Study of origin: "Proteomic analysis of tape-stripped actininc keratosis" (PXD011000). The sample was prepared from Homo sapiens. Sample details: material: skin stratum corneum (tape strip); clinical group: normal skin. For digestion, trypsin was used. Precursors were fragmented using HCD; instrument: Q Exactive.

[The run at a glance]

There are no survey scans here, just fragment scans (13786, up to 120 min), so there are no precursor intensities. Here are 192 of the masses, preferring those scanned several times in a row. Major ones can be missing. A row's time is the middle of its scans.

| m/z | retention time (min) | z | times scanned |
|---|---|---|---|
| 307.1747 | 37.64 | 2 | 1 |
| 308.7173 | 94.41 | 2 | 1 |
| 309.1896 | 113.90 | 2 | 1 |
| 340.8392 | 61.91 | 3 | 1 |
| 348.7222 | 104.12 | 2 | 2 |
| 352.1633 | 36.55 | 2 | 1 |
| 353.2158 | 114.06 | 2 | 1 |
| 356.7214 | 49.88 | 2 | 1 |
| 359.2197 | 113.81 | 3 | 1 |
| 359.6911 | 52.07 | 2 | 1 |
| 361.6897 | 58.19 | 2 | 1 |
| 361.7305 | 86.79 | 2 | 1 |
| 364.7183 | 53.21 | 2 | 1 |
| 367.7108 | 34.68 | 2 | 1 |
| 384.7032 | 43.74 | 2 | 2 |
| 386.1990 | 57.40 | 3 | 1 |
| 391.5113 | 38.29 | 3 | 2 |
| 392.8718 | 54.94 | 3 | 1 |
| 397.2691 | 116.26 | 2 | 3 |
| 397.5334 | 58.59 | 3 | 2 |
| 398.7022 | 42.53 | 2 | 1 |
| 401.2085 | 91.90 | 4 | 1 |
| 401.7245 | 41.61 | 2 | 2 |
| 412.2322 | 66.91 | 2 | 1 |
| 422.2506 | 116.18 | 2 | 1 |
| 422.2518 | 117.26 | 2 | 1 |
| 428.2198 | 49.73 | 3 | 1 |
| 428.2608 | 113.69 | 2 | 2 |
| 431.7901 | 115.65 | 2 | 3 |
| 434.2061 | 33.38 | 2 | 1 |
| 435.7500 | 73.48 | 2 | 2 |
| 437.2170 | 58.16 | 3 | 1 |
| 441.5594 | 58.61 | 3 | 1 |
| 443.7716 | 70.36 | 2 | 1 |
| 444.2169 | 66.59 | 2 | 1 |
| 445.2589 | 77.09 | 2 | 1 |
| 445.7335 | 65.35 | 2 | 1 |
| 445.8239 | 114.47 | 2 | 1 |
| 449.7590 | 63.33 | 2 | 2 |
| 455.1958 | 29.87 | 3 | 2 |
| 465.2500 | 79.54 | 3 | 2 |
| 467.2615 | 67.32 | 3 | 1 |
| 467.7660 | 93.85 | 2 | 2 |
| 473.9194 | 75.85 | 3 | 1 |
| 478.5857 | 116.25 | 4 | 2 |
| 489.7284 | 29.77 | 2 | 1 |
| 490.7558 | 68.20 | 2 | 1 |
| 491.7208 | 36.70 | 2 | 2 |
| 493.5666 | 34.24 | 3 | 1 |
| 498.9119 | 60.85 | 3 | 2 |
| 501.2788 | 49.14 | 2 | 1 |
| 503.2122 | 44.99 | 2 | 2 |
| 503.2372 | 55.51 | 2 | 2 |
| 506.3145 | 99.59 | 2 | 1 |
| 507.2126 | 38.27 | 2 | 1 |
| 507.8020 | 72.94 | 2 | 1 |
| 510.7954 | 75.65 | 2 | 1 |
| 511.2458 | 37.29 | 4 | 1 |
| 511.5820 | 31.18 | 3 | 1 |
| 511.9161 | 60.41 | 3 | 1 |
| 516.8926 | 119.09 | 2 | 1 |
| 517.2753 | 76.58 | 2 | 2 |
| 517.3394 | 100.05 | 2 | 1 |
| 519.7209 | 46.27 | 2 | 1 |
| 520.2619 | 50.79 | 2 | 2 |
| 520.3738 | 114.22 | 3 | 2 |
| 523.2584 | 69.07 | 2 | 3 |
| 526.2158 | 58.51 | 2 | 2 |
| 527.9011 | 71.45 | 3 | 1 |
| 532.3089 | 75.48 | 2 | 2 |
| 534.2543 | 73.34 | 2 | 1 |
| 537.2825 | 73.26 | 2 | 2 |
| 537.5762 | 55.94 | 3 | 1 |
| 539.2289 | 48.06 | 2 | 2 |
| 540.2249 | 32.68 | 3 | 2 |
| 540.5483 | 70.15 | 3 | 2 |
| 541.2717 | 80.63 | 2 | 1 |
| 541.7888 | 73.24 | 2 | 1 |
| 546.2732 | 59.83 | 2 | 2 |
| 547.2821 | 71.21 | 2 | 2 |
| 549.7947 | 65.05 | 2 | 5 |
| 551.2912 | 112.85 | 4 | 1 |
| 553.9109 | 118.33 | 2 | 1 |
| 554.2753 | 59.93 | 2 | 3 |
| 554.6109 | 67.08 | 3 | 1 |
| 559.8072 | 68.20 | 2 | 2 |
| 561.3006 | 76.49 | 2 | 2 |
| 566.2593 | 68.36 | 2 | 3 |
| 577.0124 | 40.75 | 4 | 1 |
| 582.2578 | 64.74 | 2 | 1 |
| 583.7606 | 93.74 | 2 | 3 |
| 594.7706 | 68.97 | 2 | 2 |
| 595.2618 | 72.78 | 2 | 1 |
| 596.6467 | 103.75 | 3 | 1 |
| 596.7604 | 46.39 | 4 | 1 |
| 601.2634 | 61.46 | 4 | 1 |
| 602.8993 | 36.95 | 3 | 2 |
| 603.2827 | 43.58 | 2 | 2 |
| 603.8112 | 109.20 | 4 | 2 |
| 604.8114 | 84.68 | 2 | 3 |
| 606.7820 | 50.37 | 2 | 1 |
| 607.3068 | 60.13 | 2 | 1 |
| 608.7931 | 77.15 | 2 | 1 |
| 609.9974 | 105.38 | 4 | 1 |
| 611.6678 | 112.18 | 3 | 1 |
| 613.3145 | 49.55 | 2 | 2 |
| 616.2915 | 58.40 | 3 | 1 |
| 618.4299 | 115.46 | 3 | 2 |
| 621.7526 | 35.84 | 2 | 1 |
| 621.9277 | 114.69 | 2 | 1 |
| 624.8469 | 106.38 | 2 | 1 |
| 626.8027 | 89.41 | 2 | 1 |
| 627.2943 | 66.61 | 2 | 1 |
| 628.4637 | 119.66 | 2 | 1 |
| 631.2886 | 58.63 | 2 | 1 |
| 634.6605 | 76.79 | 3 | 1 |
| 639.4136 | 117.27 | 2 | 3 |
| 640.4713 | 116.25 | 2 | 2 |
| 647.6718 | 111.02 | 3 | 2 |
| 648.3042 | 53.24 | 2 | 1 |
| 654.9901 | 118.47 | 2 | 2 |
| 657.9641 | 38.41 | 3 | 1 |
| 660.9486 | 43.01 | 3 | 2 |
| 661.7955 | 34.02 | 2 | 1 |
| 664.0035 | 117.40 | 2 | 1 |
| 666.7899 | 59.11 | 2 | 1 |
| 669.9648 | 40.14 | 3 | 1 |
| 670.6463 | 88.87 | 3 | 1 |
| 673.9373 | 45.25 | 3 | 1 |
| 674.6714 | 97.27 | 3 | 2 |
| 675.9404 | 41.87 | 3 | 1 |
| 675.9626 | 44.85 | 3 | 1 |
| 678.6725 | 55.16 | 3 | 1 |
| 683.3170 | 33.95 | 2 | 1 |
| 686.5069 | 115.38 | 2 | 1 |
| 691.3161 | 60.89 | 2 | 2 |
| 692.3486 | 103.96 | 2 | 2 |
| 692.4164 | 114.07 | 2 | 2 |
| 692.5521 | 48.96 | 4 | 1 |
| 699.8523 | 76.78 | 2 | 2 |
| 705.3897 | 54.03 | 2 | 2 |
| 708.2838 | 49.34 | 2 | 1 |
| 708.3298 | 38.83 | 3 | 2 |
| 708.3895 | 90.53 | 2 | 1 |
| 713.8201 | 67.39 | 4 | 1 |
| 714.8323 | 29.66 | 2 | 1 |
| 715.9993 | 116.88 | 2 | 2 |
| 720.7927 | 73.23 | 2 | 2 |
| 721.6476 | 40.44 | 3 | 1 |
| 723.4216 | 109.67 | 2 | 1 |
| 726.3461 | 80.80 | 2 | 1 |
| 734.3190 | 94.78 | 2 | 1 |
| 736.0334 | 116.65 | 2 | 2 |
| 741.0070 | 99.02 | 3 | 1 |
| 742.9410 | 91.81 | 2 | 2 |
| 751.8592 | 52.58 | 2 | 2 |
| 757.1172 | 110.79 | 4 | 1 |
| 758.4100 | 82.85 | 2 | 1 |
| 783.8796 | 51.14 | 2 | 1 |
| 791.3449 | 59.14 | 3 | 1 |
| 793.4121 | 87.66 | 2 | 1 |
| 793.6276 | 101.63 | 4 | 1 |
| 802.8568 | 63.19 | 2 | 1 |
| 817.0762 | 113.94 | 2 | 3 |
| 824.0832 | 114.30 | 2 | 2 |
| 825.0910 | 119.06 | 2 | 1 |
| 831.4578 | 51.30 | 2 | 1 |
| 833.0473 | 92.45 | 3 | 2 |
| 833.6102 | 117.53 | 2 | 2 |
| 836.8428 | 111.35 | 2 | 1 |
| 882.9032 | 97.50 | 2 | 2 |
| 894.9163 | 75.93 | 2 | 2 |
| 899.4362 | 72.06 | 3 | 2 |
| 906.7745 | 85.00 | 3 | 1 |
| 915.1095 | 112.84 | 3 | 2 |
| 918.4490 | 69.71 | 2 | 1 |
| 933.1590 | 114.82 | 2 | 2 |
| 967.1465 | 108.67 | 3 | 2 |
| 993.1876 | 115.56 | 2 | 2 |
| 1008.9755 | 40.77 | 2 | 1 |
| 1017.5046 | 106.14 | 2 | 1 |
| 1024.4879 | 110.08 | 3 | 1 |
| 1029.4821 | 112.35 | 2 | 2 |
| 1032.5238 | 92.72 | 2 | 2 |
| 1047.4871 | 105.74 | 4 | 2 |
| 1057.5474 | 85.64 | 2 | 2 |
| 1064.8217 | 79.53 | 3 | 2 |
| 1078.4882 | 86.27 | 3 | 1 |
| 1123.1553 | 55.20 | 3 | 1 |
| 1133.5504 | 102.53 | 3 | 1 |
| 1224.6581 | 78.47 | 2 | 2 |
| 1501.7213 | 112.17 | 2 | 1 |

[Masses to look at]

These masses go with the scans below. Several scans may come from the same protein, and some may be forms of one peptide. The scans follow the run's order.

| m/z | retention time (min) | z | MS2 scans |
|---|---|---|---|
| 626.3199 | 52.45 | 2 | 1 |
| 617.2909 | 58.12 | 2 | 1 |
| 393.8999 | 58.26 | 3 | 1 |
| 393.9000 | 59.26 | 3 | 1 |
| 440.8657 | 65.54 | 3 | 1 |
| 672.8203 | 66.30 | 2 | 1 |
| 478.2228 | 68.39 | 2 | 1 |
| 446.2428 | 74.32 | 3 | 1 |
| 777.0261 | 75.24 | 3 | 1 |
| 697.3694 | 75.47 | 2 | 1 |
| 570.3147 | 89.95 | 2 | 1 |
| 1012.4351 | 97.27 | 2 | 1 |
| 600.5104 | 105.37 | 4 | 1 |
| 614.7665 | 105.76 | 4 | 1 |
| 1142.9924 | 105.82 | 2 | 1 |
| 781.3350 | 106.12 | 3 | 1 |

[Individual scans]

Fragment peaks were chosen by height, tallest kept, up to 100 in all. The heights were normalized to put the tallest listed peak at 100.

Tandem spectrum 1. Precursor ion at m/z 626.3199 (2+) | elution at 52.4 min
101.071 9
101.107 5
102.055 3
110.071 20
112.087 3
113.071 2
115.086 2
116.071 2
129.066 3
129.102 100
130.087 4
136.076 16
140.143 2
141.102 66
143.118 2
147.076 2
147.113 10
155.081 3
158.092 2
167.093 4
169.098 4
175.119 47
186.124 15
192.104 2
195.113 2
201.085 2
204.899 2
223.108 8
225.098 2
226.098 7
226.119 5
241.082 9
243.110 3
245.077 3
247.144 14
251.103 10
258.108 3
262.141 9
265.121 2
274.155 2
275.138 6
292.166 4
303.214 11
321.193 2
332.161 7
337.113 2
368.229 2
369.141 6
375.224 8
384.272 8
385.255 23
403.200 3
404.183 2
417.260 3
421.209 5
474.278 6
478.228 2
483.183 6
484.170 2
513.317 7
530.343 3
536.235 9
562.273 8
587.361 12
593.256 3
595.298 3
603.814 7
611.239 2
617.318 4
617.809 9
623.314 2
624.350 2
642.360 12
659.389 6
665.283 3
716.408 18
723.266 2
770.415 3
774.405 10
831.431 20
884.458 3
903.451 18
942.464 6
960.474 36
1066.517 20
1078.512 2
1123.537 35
Marked peaks: a1 (101.11) | immonium E (102.06) | immonium R-NH3 (112.09) | immonium Y (136.08) | y1-NH3 (158.09) | y1 (175.12) | b2-H2O (274.16) | b2-NH3 (275.14) | b2 (292.17) | y2 (303.21) | b3-H2O (403.20) | b3-NH3 (404.18) | y3 (417.26) | b3 (421.21) | y4-NH3 (513.32) | y4 (530.34) | b4 (536.24) | y8 2+ (562.27) | precursor-H2O 2+ (617.32) | precursor-NH3 2+ (617.81) | y5 (716.41) | y6 (831.43) | y7-H2O (942.46) | y7 (960.47) | y8 (1123.54)
Rank 1: KYEDE(+57.02)INKR
Estimated confidence: 55%
Lower-ranked matches: KYED(+57.02)EINKR (prob. 10%); other (prob. 35%)
Source protein: Keratin, type II cytoskeletal 2 epidermal (KRT2, P35908) (or a close relative), if the peptide is right

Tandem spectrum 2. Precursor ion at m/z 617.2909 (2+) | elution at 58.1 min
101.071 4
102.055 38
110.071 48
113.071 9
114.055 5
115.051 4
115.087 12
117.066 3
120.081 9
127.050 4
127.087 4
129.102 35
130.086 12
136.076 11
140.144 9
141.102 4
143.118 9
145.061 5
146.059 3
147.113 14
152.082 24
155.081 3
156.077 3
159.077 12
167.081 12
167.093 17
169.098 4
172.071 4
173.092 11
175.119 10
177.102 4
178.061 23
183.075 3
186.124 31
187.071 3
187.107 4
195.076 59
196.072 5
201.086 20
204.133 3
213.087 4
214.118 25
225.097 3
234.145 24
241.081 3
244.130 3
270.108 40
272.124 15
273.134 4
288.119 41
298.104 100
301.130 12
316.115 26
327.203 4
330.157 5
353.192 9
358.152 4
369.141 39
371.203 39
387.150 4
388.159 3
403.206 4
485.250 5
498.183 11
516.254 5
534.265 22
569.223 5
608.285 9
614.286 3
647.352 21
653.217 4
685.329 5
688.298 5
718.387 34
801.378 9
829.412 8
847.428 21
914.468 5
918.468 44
Marked peaks: a1 (102.06) | immonium H (110.07) | y1-H2O (129.10) | y1-NH3 (130.09) | immonium Y (136.08) | y1 (147.11) | int. AE-CO (173.09) | int. AE-H2O (183.08) | int. AE (201.09) | int. HS (225.10) | y2 (234.15) | int. AEA (272.12) | int. YH-CO (273.13) | a2 (288.12) | b2-H2O (298.10) | int. YH (301.13) | b2 (316.12) | y3-H2O (353.19) | b3-H2O (369.14) | y3 (371.20) | b3 (387.15) | int. YHS (388.16) | int. ALYH (485.25) | b4-H2O (498.18) | y4-H2O (516.25) | y4 (534.27) | b5-H2O (569.22) | precursor-H2O 2+ (608.29) | y5 (647.35) | y6 (718.39) | y7-H2O (829.41) | y7 (847.43) | y8 (918.47)
Rank 1: EE(+57.02)AEALYHSK
Estimated confidence: 45%
Lower-ranked matches: E(+57.02)EAEALYHSK (prob. 25%); (+57.02)-EEAEALYHSK (prob. 15%)
Source protein: Keratin, type II cytoskeletal 2 epidermal (KRT2, P35908) (or a close relative)

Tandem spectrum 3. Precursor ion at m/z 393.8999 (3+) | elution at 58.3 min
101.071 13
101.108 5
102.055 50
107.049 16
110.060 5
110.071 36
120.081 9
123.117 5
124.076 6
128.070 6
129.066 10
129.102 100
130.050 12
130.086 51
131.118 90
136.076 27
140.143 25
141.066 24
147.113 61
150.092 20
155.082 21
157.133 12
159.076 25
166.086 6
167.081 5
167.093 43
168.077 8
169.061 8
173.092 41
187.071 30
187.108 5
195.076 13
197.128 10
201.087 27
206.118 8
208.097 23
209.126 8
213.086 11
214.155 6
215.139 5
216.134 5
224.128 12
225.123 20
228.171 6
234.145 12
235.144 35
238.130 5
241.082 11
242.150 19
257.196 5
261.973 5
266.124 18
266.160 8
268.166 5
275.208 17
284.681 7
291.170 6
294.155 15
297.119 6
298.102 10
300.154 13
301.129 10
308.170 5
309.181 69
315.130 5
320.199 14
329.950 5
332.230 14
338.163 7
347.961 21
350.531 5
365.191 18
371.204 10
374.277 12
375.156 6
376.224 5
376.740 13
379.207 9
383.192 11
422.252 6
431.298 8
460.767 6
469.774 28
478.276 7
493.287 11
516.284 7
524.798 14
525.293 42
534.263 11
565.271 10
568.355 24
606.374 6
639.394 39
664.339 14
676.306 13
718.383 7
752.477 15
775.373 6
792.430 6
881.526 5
Marked peaks: immonium Q (101.07) | immonium K (101.11) | immonium E (102.06) | immonium H (110.07) | y1-H2O (129.10) | y1-NH3 (130.09) | y1 (147.11) | a2 (214.16) | b2-NH3 (225.12) | b2 (242.15) | y2-H2O (257.20) | y2 (275.21) | y4 2+ (284.68) | int. QGE-H2O (297.12) | int. GEI (300.15) | int. QGE (315.13) | y5 2+ (320.20) | int. AH(+57.02)V (365.19) | y3 (374.28) | y6 2+ (376.74) | int. IAH(+57.02) (379.21) | int. H(+57.02)VK (422.25) | y8-H2O 2+ (460.77) | y8 2+ (469.77) | int. IAH(+57.02)V (478.28) | int. AH(+57.02)VK (493.29) | y9-H2O 2+ (524.80) | y9-NH3 2+ (525.29) | y4 (568.36) | y5 (639.39) | y6 (752.48) | y7 (881.53)
Rank 1: LQGEIAH(+57.02)VKK
Estimated confidence: 70%
Lower-ranked matches: other (prob. 30%)
Source protein: Keratin, type II cytoskeletal 2 epidermal (KRT2, P35908) (or a close relative), if the peptide is right

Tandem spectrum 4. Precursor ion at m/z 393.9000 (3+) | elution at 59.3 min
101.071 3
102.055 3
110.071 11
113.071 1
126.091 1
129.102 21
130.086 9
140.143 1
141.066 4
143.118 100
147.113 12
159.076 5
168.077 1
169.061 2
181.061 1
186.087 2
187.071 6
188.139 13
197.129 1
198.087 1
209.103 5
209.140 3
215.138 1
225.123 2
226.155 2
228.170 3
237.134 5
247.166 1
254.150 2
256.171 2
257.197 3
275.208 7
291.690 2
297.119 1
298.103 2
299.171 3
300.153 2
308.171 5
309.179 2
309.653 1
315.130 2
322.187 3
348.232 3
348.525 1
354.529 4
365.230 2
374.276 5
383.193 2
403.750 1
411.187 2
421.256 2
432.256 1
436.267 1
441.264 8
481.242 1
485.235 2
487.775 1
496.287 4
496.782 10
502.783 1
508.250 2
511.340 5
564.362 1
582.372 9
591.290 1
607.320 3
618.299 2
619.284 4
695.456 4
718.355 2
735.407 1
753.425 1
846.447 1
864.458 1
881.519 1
Marked peaks: immonium Q (101.07) | immonium E (102.06) | immonium H (110.07) | y1-H2O (129.10) | y1-NH3 (130.09) | a1 (143.12) | y1 (147.11) | int. GE-CO (159.08) | int. GE-H2O (169.06) | int. QG (186.09) | int. GE (187.07) | int. AH (209.10) | int. HV-CO (209.14) | int. VK (228.17) | int. HV (237.13) | y4 2+ (256.17) | y2-H2O (257.20) | y2 (275.21) | y5 2+ (291.69) | int. QGE-H2O (297.12) | b2 (299.17) | int. GEI (300.15) | int. AHV (308.17) | int. QGE (315.13) | int. IAH (322.19) | y6 2+ (348.23) | int. HVK (365.23) | y3 (374.28) | y7-H2O 2+ (403.75) | int. IAHV (421.26) | y8-H2O 2+ (432.26) | int. AHVK (436.27) | y8 2+ (441.26) | b4 (485.24) | y9-H2O 2+ (496.29) | y9-NH3 2+ (496.78) | y4 (511.34) | y5 (582.37) | y6 (695.46) | y8 (881.52)
Rank 1: (+57.02)-LQGEIAHVKK
Estimated confidence: 75%
Lower-ranked matches: other (prob. 25%)
Source protein: Keratin, type II cytoskeletal 2 epidermal (KRT2, P35908) (or a close relative), if the peptide is right

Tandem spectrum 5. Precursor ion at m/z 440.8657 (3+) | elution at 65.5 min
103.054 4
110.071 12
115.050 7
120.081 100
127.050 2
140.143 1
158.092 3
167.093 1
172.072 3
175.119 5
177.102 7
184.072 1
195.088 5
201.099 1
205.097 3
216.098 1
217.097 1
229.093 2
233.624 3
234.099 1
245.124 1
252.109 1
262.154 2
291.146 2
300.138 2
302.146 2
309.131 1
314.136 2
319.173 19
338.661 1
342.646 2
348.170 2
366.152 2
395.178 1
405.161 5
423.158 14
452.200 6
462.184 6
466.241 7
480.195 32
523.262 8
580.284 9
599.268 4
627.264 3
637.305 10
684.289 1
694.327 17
Marked peaks: immonium H (110.07) | int. GG (115.05) | immonium F (120.08) | y1-NH3 (158.09) | a2 (167.09) | int. GGG (172.07) | y1 (175.12) | int. GF-CO (177.10) | b2 (195.09) | int. GF (205.10) | int. GGGG (229.09) | y4 2+ (233.62) | b3-H2O (234.10) | y2-NH3 (245.12) | b3 (252.11) | y2 (262.15) | y3-NH3 (302.15) | b4 (309.13) | b8 2+ (314.14) | y3 (319.17) | y8-H2O 2+ (338.66) | b9 2+ (342.65) | b5 (366.15) | y15 3+ (395.18) | b6-H2O (405.16) | a7 (452.20) | b7-H2O (462.18) | y4 (466.24) | b7 (480.20) | y5 (523.26) | y6 (580.28) | a8 (599.27) | b8 (627.26) | y7 (637.31) | b9 (684.29) | y8 (694.33)
Rank 1: HGGGGGGFGGGGFGSR
Estimated confidence: 99%
Source protein: Keratin, type II cytoskeletal 2 epidermal (KRT2, P35908) (or a close relative)

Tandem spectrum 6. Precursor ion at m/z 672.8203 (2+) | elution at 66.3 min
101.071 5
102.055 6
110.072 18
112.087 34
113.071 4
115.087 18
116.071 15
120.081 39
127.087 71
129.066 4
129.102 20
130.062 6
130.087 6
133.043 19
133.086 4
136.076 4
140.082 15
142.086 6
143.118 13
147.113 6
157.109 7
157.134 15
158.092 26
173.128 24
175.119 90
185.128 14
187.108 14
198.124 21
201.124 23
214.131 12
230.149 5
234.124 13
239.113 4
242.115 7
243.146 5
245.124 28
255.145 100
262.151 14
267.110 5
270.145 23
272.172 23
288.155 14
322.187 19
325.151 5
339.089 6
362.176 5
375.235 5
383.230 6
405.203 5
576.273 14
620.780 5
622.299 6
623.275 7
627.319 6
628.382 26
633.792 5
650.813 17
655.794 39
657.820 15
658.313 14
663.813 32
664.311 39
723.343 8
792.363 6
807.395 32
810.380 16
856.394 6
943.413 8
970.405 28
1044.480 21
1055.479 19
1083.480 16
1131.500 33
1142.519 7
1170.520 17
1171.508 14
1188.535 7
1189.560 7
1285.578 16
Marked peaks: immonium R-NH3 (112.09) | immonium F (120.08) | immonium C(cam) (133.04) | y1-H2O (157.11) | y1-NH3 (158.09) | y1 (175.12) | b1 (214.13) | y2-NH3 (245.12) | y2 (262.15) | b6 2+ (362.18) | y3 (375.24) | b5 (576.27) | y5 (622.30) | precursor-H2O 2+ (663.81) | precursor-NH3 2+ (664.31) | b6 (723.34) | b7-H2O (792.36) | b7 (810.38) | y7 (856.39) | b8 (970.41) | y9 (1044.48) | b9 (1083.48) | y10 (1131.50) | b10 (1170.52)
Rank 1: (+57.02)-RSTSSFSC(+57.02)LSR
Estimated confidence: 35%
Lower-ranked matches: other (prob. 65%)
Source protein: Keratin, type II cytoskeletal 2 epidermal (KRT2, P35908) (or a close relative), if the peptide is right

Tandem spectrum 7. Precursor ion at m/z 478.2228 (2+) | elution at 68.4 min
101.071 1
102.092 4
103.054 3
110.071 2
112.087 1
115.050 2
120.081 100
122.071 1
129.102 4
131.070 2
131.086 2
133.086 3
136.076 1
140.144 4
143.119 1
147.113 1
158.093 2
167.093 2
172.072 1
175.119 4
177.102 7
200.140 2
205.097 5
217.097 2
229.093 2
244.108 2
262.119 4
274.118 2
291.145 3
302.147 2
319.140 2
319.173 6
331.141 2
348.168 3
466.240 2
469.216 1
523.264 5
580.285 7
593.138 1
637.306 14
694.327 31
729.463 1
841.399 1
Compared with scan 5, the neutral mass is about 365.14 Da lighter. The peaks in common include scan 5's y1, y3, y4, y5, y6, y7 and y8. Shifted by that mass: scan 5's b7 to 115.05 (b2 here), b8 to 262.12 (b3 here), b9 to 319.14 (b4 here).
Marked peaks: immonium R-NH3 (112.09) | b2 (115.05) | immonium F (120.08) | y1-NH3 (158.09) | int. GGG (172.07) | y1 (175.12) | int. GF-CO (177.10) | int. GF (205.10) | int. GGGG (229.09) | b3-H2O (244.11) | b3 (262.12) | a4 (291.15) | y3-NH3 (302.15) | b4 (319.14) | y3 (319.17) | y4 (466.24) | precursor-H2O 2+ (469.22) | y5 (523.26) | y6 (580.29) | y7 (637.31) | y8 (694.33) | y9 (841.40)
Rank 1: GGFGGGGFGSR
Estimated confidence: 99%
Source protein: Keratin, type II cytoskeletal 2 epidermal (KRT2, P35908) (or a close relative)

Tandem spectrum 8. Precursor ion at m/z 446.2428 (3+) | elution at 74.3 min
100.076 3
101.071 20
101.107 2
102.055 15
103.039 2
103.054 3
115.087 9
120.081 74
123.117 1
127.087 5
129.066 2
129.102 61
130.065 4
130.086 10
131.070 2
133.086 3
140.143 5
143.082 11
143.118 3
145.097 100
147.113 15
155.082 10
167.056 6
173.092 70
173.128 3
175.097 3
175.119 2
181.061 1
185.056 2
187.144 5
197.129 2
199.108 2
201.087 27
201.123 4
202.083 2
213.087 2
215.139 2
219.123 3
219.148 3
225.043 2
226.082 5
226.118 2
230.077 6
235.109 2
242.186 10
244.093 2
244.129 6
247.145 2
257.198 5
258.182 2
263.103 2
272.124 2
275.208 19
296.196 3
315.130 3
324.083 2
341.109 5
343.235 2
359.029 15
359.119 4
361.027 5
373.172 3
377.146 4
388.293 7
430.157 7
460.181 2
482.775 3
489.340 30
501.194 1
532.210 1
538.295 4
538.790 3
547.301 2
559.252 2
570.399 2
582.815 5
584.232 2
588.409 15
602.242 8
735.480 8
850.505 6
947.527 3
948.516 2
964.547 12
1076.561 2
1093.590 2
Marked peaks: immonium K (101.11) | immonium E (102.06) | int. AA-CO (115.09) | immonium F (120.08) | y1-H2O (129.10) | y1-NH3 (130.09) | int. AA (143.08) | a2 (145.10) | y1 (147.11) | b2-H2O (155.08) | b2 (173.09) | int. VT-CO (173.13) | int. TL-CO (187.14) | int. TL-H2O (197.13) | int. AE (201.09) | int. VT (201.12) | int. ND-CO (202.08) | int. TL (215.14) | int. FV-CO (219.15) | int. EN-H2O (226.08) | b3-H2O (226.12) | int. ND (230.08) | int. DF-CO (235.11) | int. LK (242.19) | int. EN (244.09) | b3 (244.13) | int. FV (247.15) | y2-H2O (257.20) | y2-NH3 (258.18) | int. DF (263.10) | int. AAE (272.12) | y2 (275.21) | int. AEN (315.13) | int. END-H2O (341.11) | int. TLK (343.24) | int. END (359.12) | b4 (373.17) | int. NDF (377.15) | y3 (388.29) | int. AEND (430.16) | y8 2+ (482.78) | y4 (489.34) | y9-H2O 2+ (538.30) | y9-NH3 2+ (538.79) | y9 2+ (547.30) | y5-H2O (570.40) | y10 2+ (582.82) | b6-H2O (584.23) | y5 (588.41) | b6 (602.24) | y6 (735.48) | y7 (850.51) | y8-NH3 (947.53) | y8 (964.55) | y9-NH3 (1076.56) | y9 (1093.59)
Rank 1: TAAENDFVTLKK
Estimated confidence: 99%
Source protein: Keratin, type II cytoskeletal 2 epidermal (KRT2, P35908) (or a close relative)

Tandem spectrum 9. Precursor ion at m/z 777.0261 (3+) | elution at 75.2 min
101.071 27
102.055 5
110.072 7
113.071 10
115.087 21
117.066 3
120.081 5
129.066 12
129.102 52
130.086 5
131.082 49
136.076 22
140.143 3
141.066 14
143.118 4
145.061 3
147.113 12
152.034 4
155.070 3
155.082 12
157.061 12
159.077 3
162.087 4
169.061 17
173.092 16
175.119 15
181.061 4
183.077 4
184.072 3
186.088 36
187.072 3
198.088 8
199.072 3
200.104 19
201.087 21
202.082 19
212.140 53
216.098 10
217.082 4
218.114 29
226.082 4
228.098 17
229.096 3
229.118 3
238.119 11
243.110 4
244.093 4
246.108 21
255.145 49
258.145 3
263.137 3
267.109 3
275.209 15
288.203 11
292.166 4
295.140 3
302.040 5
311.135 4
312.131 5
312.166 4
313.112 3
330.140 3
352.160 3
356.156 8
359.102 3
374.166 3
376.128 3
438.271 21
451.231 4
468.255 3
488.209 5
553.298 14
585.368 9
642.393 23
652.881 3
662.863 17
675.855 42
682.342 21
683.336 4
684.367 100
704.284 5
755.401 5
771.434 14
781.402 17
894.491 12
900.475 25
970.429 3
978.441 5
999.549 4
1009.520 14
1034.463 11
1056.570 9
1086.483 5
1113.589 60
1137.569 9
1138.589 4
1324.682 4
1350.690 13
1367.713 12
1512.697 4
Marked peaks: immonium Q (101.07) | immonium E (102.06) | y1-H2O (129.10) | y1-NH3 (130.09) | a1 (131.08) | immonium Y (136.08) | y1 (147.11) | b1 (159.08) | a2 (218.11) | b2-H2O (228.10) | b2 (246.11) | y2 (275.21) | int. SQN-H2O (312.13) | int. SQN (330.14) | b3-H2O (356.16) | b3 (374.17) | int. NNM(+15.99) (376.13) | y3 (438.27) | b4 (488.21) | y4 (553.30) | y5 (682.34) | b6 (704.28) | y6 (781.40) | y7 (894.49) | y8 (1009.52) | y9 (1137.57) | y12 (1512.70)
Rank 1: (+57.02)-TSQNSELNNM(+15.99)QDLVEDYKK
Estimated confidence: 90%
Source protein: Keratin, type II cytoskeletal 2 epidermal (KRT2, P35908) (or a close relative)

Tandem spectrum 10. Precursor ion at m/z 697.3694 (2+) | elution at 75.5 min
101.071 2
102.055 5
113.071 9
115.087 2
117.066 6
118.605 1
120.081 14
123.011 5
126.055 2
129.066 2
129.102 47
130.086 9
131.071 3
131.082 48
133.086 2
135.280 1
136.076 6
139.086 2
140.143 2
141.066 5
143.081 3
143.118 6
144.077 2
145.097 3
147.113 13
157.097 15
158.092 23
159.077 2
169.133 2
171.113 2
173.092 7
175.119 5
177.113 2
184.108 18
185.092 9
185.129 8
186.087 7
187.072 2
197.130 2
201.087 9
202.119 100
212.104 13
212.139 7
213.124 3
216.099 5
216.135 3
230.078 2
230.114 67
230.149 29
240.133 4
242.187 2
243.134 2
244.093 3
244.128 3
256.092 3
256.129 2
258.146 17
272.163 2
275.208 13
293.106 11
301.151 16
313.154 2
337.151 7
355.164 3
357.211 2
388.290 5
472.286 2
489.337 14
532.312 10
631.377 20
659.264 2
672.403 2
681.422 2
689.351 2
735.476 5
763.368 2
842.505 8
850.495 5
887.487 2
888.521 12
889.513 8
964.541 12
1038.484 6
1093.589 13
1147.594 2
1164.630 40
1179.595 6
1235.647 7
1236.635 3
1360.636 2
Compared with scan 8, the neutral mass is about 57.02 Da heavier. Recurring here: scan 8's y1, y2, y3, y4, y6, y7, y8 and y9. Moved by the same mass: that scan's b2 to 230.11, b3 to 301.15, b6 to 659.26.
Marked peaks: immonium E (102.06) | int. AA-CO (115.09) | immonium F (120.08) | y1-H2O (129.10) | y1-NH3 (130.09) | a1 (131.08) | int. AA (143.08) | y1 (147.11) | b1 (159.08) | int. AE-CO (173.09) | int. AE (201.09) | a2 (202.12) | b2-H2O (212.10) | int. EN-CO (216.10) | int. ND (230.08) | b2 (230.11) | int. LK (242.19) | int. EN (244.09) | y2 (275.21) | b3 (301.15) | y3 (388.29) | y4 (489.34) | b6 (659.26) | y6 (735.48) | y7 (850.50) | y8 (964.54) | y9 (1093.59) | y10-NH3 (1147.59) | y10 (1164.63) | y11 (1235.65)
Rank 1: (+57.02)-TAAENDFVTLKK
Estimated confidence: 85%
Lower-ranked matches: other (prob. 15%)
Source protein: Keratin, type II cytoskeletal 2 epidermal (KRT2, P35908) (or a close relative)

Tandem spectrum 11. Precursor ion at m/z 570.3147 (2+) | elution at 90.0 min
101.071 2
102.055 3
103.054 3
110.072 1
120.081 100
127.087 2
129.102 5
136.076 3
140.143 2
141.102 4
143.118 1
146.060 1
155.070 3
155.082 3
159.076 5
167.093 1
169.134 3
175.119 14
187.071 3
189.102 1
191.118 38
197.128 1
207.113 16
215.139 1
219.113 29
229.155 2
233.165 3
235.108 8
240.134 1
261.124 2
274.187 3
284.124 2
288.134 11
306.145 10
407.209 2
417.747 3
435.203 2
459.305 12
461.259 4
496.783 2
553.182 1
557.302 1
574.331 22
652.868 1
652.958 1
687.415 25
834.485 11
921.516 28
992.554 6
Marked peaks: immonium F (120.08) | int. AS (159.08) | y1 (175.12) | a2 (191.12) | int. SF-CO (207.11) | b2 (219.11) | int. SF (235.11) | y2 (274.19) | b3-H2O (288.13) | b3 (306.15) | y6 2+ (417.75) | b4-H2O (435.20) | y3 (459.31) | y7 2+ (461.26) | y8 2+ (496.78) | y4-NH3 (557.30) | y4 (574.33) | y5 (687.42) | y6 (834.49) | y7 (921.52) | y8 (992.55)
Rank 1: FASFIDK(+57.02)VR
Estimated confidence: 75%
Lower-ranked matches: other (prob. 25%)
Source protein: Keratin, type II cytoskeletal 2 epidermal (KRT2, P35908) (or a close relative), if the peptide is right

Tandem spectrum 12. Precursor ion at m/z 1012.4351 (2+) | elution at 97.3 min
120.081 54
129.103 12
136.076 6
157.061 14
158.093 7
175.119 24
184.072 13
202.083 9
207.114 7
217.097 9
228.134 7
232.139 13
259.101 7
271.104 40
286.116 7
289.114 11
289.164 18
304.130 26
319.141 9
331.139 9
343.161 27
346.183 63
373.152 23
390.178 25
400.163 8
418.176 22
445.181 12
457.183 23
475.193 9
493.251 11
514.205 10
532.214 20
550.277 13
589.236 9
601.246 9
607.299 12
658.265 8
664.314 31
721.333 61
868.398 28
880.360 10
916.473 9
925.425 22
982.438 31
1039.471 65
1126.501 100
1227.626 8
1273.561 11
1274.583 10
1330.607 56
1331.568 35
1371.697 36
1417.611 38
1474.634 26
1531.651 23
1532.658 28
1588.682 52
Marked peaks: immonium F (120.08) | y1-NH3 (158.09) | y1 (175.12) | b3-H2O (184.07) | b3 (202.08) | y2 (232.14) | int. GGGS (259.10) | b4-H2O (271.10) | b4 (289.11) | y3 (289.16) | int. FGGG (319.14) | y4 (346.18) | b5-H2O (418.18) | b6-H2O (475.19) | y5 (493.25) | b7-H2O (532.21) | y6 (550.28) | b8-H2O (589.24) | y7 (607.30) | y8 (664.31) | y9 (721.33) | y10 (868.40) | b11-H2O (880.36) | y11 (925.43) | y12 (982.44) | y13 (1039.47) | y14 (1126.50) | y15 (1273.56) | y16 (1330.61) | y17 (1417.61) | y18 (1474.63) | y19 (1531.65) | y19 iso1 (1532.66) | y20 (1588.68)
Rank 1: GGSSFGGGSGFSGGGFGGGGFGGGR
Estimated confidence: 99%
Source protein: Keratin, type II cytoskeletal 2 epidermal (KRT2, P35908) (or a close relative)

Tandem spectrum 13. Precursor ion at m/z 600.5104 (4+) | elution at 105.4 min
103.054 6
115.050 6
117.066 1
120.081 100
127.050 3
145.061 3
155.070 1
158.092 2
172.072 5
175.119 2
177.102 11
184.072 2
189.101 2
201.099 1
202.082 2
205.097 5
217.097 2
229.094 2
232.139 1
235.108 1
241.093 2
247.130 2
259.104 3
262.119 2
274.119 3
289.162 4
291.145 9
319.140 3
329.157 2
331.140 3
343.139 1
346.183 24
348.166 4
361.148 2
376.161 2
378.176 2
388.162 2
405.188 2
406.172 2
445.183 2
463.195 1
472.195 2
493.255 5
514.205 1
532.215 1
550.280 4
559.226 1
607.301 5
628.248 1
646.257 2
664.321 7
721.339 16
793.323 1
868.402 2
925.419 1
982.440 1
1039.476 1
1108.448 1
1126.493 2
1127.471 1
Relative to scan 12, the neutral mass is about 375.16 Da heavier. The peaks in common include that scan's y7, y8, y9, y10, y11, y12, y13 and y14.
Marked peaks: b2 (115.05) | int. GS-CO (117.07) | immonium F (120.08) | int. GS-H2O (127.05) | int. GS (145.06) | y1-NH3 (158.09) | b3 (172.07) | y1 (175.12) | int. GF-CO (177.10) | int. GGS-H2O (184.07) | int. GGS (202.08) | int. GF (205.10) | int. SF-H2O (217.10) | int. GGGG (229.09) | y2 (232.14) | int. SF (235.11) | y5 2+ (247.13) | int. GGGS (259.10) | int. GGF (262.12) | y3 (289.16) | a4 (291.15) | b4 (319.14) | y4-NH3 (329.16) | y4 (346.18) | a5 (348.17) | b5 (376.16) | b7-H2O (472.20) | y5 (493.26) | y6 (550.28) | b8-H2O (559.23) | y7 (607.30) | b9-H2O (646.26) | y8 (664.32) | y9 (721.34) | b10-H2O (793.32) | y10 (868.40) | y11 (925.42) | y12 (982.44) | y13 (1039.48) | b15-H2O (1108.45) | y14 (1126.49)
Rank 1: GGGFGGGSSFGGGSGFSGGGFGGGGFGGGR
Estimated confidence: 99%
Source protein: Keratin, type II cytoskeletal 2 epidermal (KRT2, P35908) (or a close relative)

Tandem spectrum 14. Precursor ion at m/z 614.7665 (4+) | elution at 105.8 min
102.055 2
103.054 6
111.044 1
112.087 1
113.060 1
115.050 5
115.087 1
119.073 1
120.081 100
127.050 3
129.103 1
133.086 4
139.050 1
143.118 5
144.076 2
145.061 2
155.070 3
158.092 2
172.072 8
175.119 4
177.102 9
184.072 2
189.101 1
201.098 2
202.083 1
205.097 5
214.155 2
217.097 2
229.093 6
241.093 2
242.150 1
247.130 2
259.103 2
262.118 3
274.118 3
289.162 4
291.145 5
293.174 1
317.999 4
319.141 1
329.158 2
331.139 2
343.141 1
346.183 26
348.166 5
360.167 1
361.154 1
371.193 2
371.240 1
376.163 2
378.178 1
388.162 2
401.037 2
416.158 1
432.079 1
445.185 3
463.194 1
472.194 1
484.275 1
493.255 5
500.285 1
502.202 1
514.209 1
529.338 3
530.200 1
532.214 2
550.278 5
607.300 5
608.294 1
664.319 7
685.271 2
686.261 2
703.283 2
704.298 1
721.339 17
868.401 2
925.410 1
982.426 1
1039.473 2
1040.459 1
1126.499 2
Compared with scan 13, this peptide measures about 57.02 Da heavier. Recurring here: that scan's y5 2+, y6, y7, y8, y9, y10, y13 and y14. Shifted by that mass: scan 13's b2 to 172.07, b3 to 229.09, b4 to 376.16.
Marked peaks: immonium R-NH3 (112.09) | b1 (115.05) | immonium F (120.08) | int. GS-H2O (127.05) | a2 (144.08) | int. GS (145.06) | y1-NH3 (158.09) | b2 (172.07) | y1 (175.12) | int. GF-CO (177.10) | int. GGS-H2O (184.07) | a3 (201.10) | int. GGS (202.08) | int. GF (205.10) | b3 (229.09) | y5 2+ (247.13) | int. GGGS (259.10) | int. GGF (262.12) | y3 (289.16) | int. GGFG (319.14) | y4-NH3 (329.16) | y4 (346.18) | a4 (348.17) | b4 (376.16) | b6-H2O (472.19) | y5 (493.26) | y6 (550.28) | y7 (607.30) | y8 (664.32) | b9-H2O (703.28) | y9 (721.34) | y10 (868.40) | y13 (1039.47) | y14 (1126.50)
Rank 1: (+57.02)-GGGFGGGSSFGGGSGFSGGGFGGGGFGGGR
Estimated confidence: 65%
Lower-ranked matches: other (prob. 35%)
Source protein: Keratin, type II cytoskeletal 2 epidermal (KRT2, P35908) (or a close relative), if the peptide is right

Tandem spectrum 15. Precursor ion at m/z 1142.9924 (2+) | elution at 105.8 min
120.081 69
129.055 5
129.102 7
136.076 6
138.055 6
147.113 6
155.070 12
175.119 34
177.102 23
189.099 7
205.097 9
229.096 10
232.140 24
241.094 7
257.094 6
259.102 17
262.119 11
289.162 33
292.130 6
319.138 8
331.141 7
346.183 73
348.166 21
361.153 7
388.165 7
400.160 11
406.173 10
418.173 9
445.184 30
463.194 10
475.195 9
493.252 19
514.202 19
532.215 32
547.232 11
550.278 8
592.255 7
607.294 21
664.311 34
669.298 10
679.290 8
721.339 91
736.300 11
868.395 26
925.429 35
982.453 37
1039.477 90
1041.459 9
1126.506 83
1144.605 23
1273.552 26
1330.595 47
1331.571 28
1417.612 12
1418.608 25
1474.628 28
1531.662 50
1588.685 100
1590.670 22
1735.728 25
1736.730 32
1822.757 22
Relative to scan 13, the neutral mass is about 114.04 Da lighter. Recurring here: that scan's y7, y8, y9, y10, y11, y12, y13 and y14. Shifted by that mass: scan 13's b4 to 205.10 (b2 here), b5 to 262.12 (b3 here).
Marked peaks: immonium F (120.08) | y1 (175.12) | a2 (177.10) | b2 (205.10) | y2 (232.14) | int. GGGS (259.10) | b3 (262.12) | y3 (289.16) | int. SFG (292.13) | b4 (319.14) | y4 (346.18) | b6-H2O (445.18) | b6 (463.19) | y5 (493.25) | b7-H2O (532.22) | y6 (550.28) | y7 (607.29) | y8 (664.31) | b8-H2O (679.29) | y9 (721.34) | b9-H2O (736.30) | y10 (868.40) | y11 (925.43) | y12 (982.45) | y13 (1039.48) | y14 (1126.51) | y15 (1273.55) | y16 (1330.60) | y17 (1417.61) | y18 (1474.63) | y19 (1531.66) | y20 (1588.69) | b22 (1735.73) | b22 iso1 (1736.73)
Rank 1: GFGGGSSFGGGSGFSGGGFGGGGFGGGR
Estimated confidence: 98%
Source protein: Keratin, type II cytoskeletal 2 epidermal (KRT2, P35908) (or a close relative)

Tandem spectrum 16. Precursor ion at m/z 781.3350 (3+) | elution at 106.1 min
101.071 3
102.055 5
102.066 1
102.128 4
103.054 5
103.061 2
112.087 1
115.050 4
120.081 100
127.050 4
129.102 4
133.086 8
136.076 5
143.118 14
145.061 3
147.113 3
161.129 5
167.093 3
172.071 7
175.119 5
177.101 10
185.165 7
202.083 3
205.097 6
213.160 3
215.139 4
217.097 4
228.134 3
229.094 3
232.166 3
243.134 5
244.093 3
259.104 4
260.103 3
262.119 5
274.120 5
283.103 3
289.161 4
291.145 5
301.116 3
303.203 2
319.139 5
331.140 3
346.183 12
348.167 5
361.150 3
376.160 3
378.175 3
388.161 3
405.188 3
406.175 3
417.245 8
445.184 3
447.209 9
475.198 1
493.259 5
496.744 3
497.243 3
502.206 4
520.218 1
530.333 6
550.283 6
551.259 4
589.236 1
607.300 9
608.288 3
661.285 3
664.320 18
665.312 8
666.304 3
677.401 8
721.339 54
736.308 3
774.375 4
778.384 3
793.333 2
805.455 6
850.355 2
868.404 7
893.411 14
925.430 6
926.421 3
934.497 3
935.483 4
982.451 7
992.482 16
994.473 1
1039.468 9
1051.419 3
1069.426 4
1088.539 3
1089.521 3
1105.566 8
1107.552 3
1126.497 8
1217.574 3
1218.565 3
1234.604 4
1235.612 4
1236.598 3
Relative to scan 15, this peptide measures about 57.01 Da heavier. Recurring here: that scan's y7, y8, y9, y10, y11, y12, y13 and y14. Shifted by that mass: that scan's b3 to 319.14 (b4 here), b4 to 376.16 (b5 here), b6 to 520.22 (b7 here).
Marked peaks: immonium R-NH3 (112.09) | b2 (115.05) | immonium F (120.08) | int. GS-H2O (127.05) | int. GS (145.06) | int. GGG (172.07) | y1 (175.12) | int. GF-CO (177.10) | int. GGS (202.08) | int. GF (205.10) | int. GGGG (229.09) | int. GGGS (259.10) | b3 (262.12) | y3 (289.16) | a4 (291.15) | b4 (319.14) | y4 (346.18) | a5 (348.17) | b5 (376.16) | y5 (493.26) | b7-H2O (502.21) | b7 (520.22) | y6 (550.28) | b8-H2O (589.24) | y7 (607.30) | y8 (664.32) | y9 (721.34) | b9-H2O (736.31) | b10-H2O (793.33) | b11-H2O (850.36) | y10 (868.40) | y11 (925.43) | y12 (982.45) | y13 (1039.47) | b14-H2O (1051.42) | b14 (1069.43) | y14 (1126.50)
Rank 1: GGFGGGSSFGGGSGFSGGGFGGGGFGGGR
Estimated confidence: 99%
Source protein: Keratin, type II cytoskeletal 2 epidermal (KRT2, P35908) (or a close relative)

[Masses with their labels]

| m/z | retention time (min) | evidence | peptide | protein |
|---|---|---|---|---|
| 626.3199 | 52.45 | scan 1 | KYEDE(+57.02)INKR (uncertain) | KRT2 (or a close relative), if the peptide is right |
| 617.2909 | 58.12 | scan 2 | EE(+57.02)AEALYHSK (site uncertain) | KRT2 (or a close relative) |
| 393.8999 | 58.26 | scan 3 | LQGEIAH(+57.02)VKK (uncertain) | KRT2 (or a close relative), if the peptide is right |
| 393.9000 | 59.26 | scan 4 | (+57.02)-LQGEIAHVKK (uncertain) | KRT2 (or a close relative), if the peptide is right |
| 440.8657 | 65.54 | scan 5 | HGGGGGGFGGGGFGSR | KRT2 (or a close relative) |
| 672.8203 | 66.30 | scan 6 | (+57.02)-RSTSSFSC(+57.02)LSR (only a guess) | KRT2 (or a close relative), if the peptide is right |
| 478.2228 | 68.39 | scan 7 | GGFGGGGFGSR | KRT2 (or a close relative) |
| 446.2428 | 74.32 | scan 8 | TAAENDFVTLKK | KRT2 (or a close relative) |
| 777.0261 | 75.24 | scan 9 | (+57.02)-TSQNSELNNM(+15.99)QDLVEDYKK | KRT2 (or a close relative) |
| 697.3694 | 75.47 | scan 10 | (+57.02)-TAAENDFVTLKK | KRT2 (or a close relative) |
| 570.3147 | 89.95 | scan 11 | FASFIDK(+57.02)VR (uncertain) | KRT2 (or a close relative), if the peptide is right |
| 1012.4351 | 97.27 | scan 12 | GGSSFGGGSGFSGGGFGGGGFGGGR | KRT2 (or a close relative) |
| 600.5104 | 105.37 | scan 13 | GGGFGGGSSFGGGSGFSGGGFGGGGFGGGR | KRT2 (or a close relative) |
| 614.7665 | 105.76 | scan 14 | (+57.02)-GGGFGGGSSFGGGSGFSGGGFGGGGFGGGR (uncertain) | KRT2 (or a close relative), if the peptide is right |
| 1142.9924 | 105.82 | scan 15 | GFGGGSSFGGGSGFSGGGFGGGGFGGGR | KRT2 (or a close relative) |
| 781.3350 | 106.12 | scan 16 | GGFGGGSSFGGGSGFSGGGFGGGGFGGGR | KRT2 (or a close relative) |

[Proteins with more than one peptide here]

- Scans 2, 5, 7, 8, 9, 10, 12, 13, 15 and 16: 9 peptides of Keratin, type II cytoskeletal 2 epidermal (KRT2, P35908). These scans cover residues 46-61, 93-122, 248-266, 276-287 and 365-374 of its 639 residues. Scans 1, 3, 4, 6, 11 and 14 may belong here too.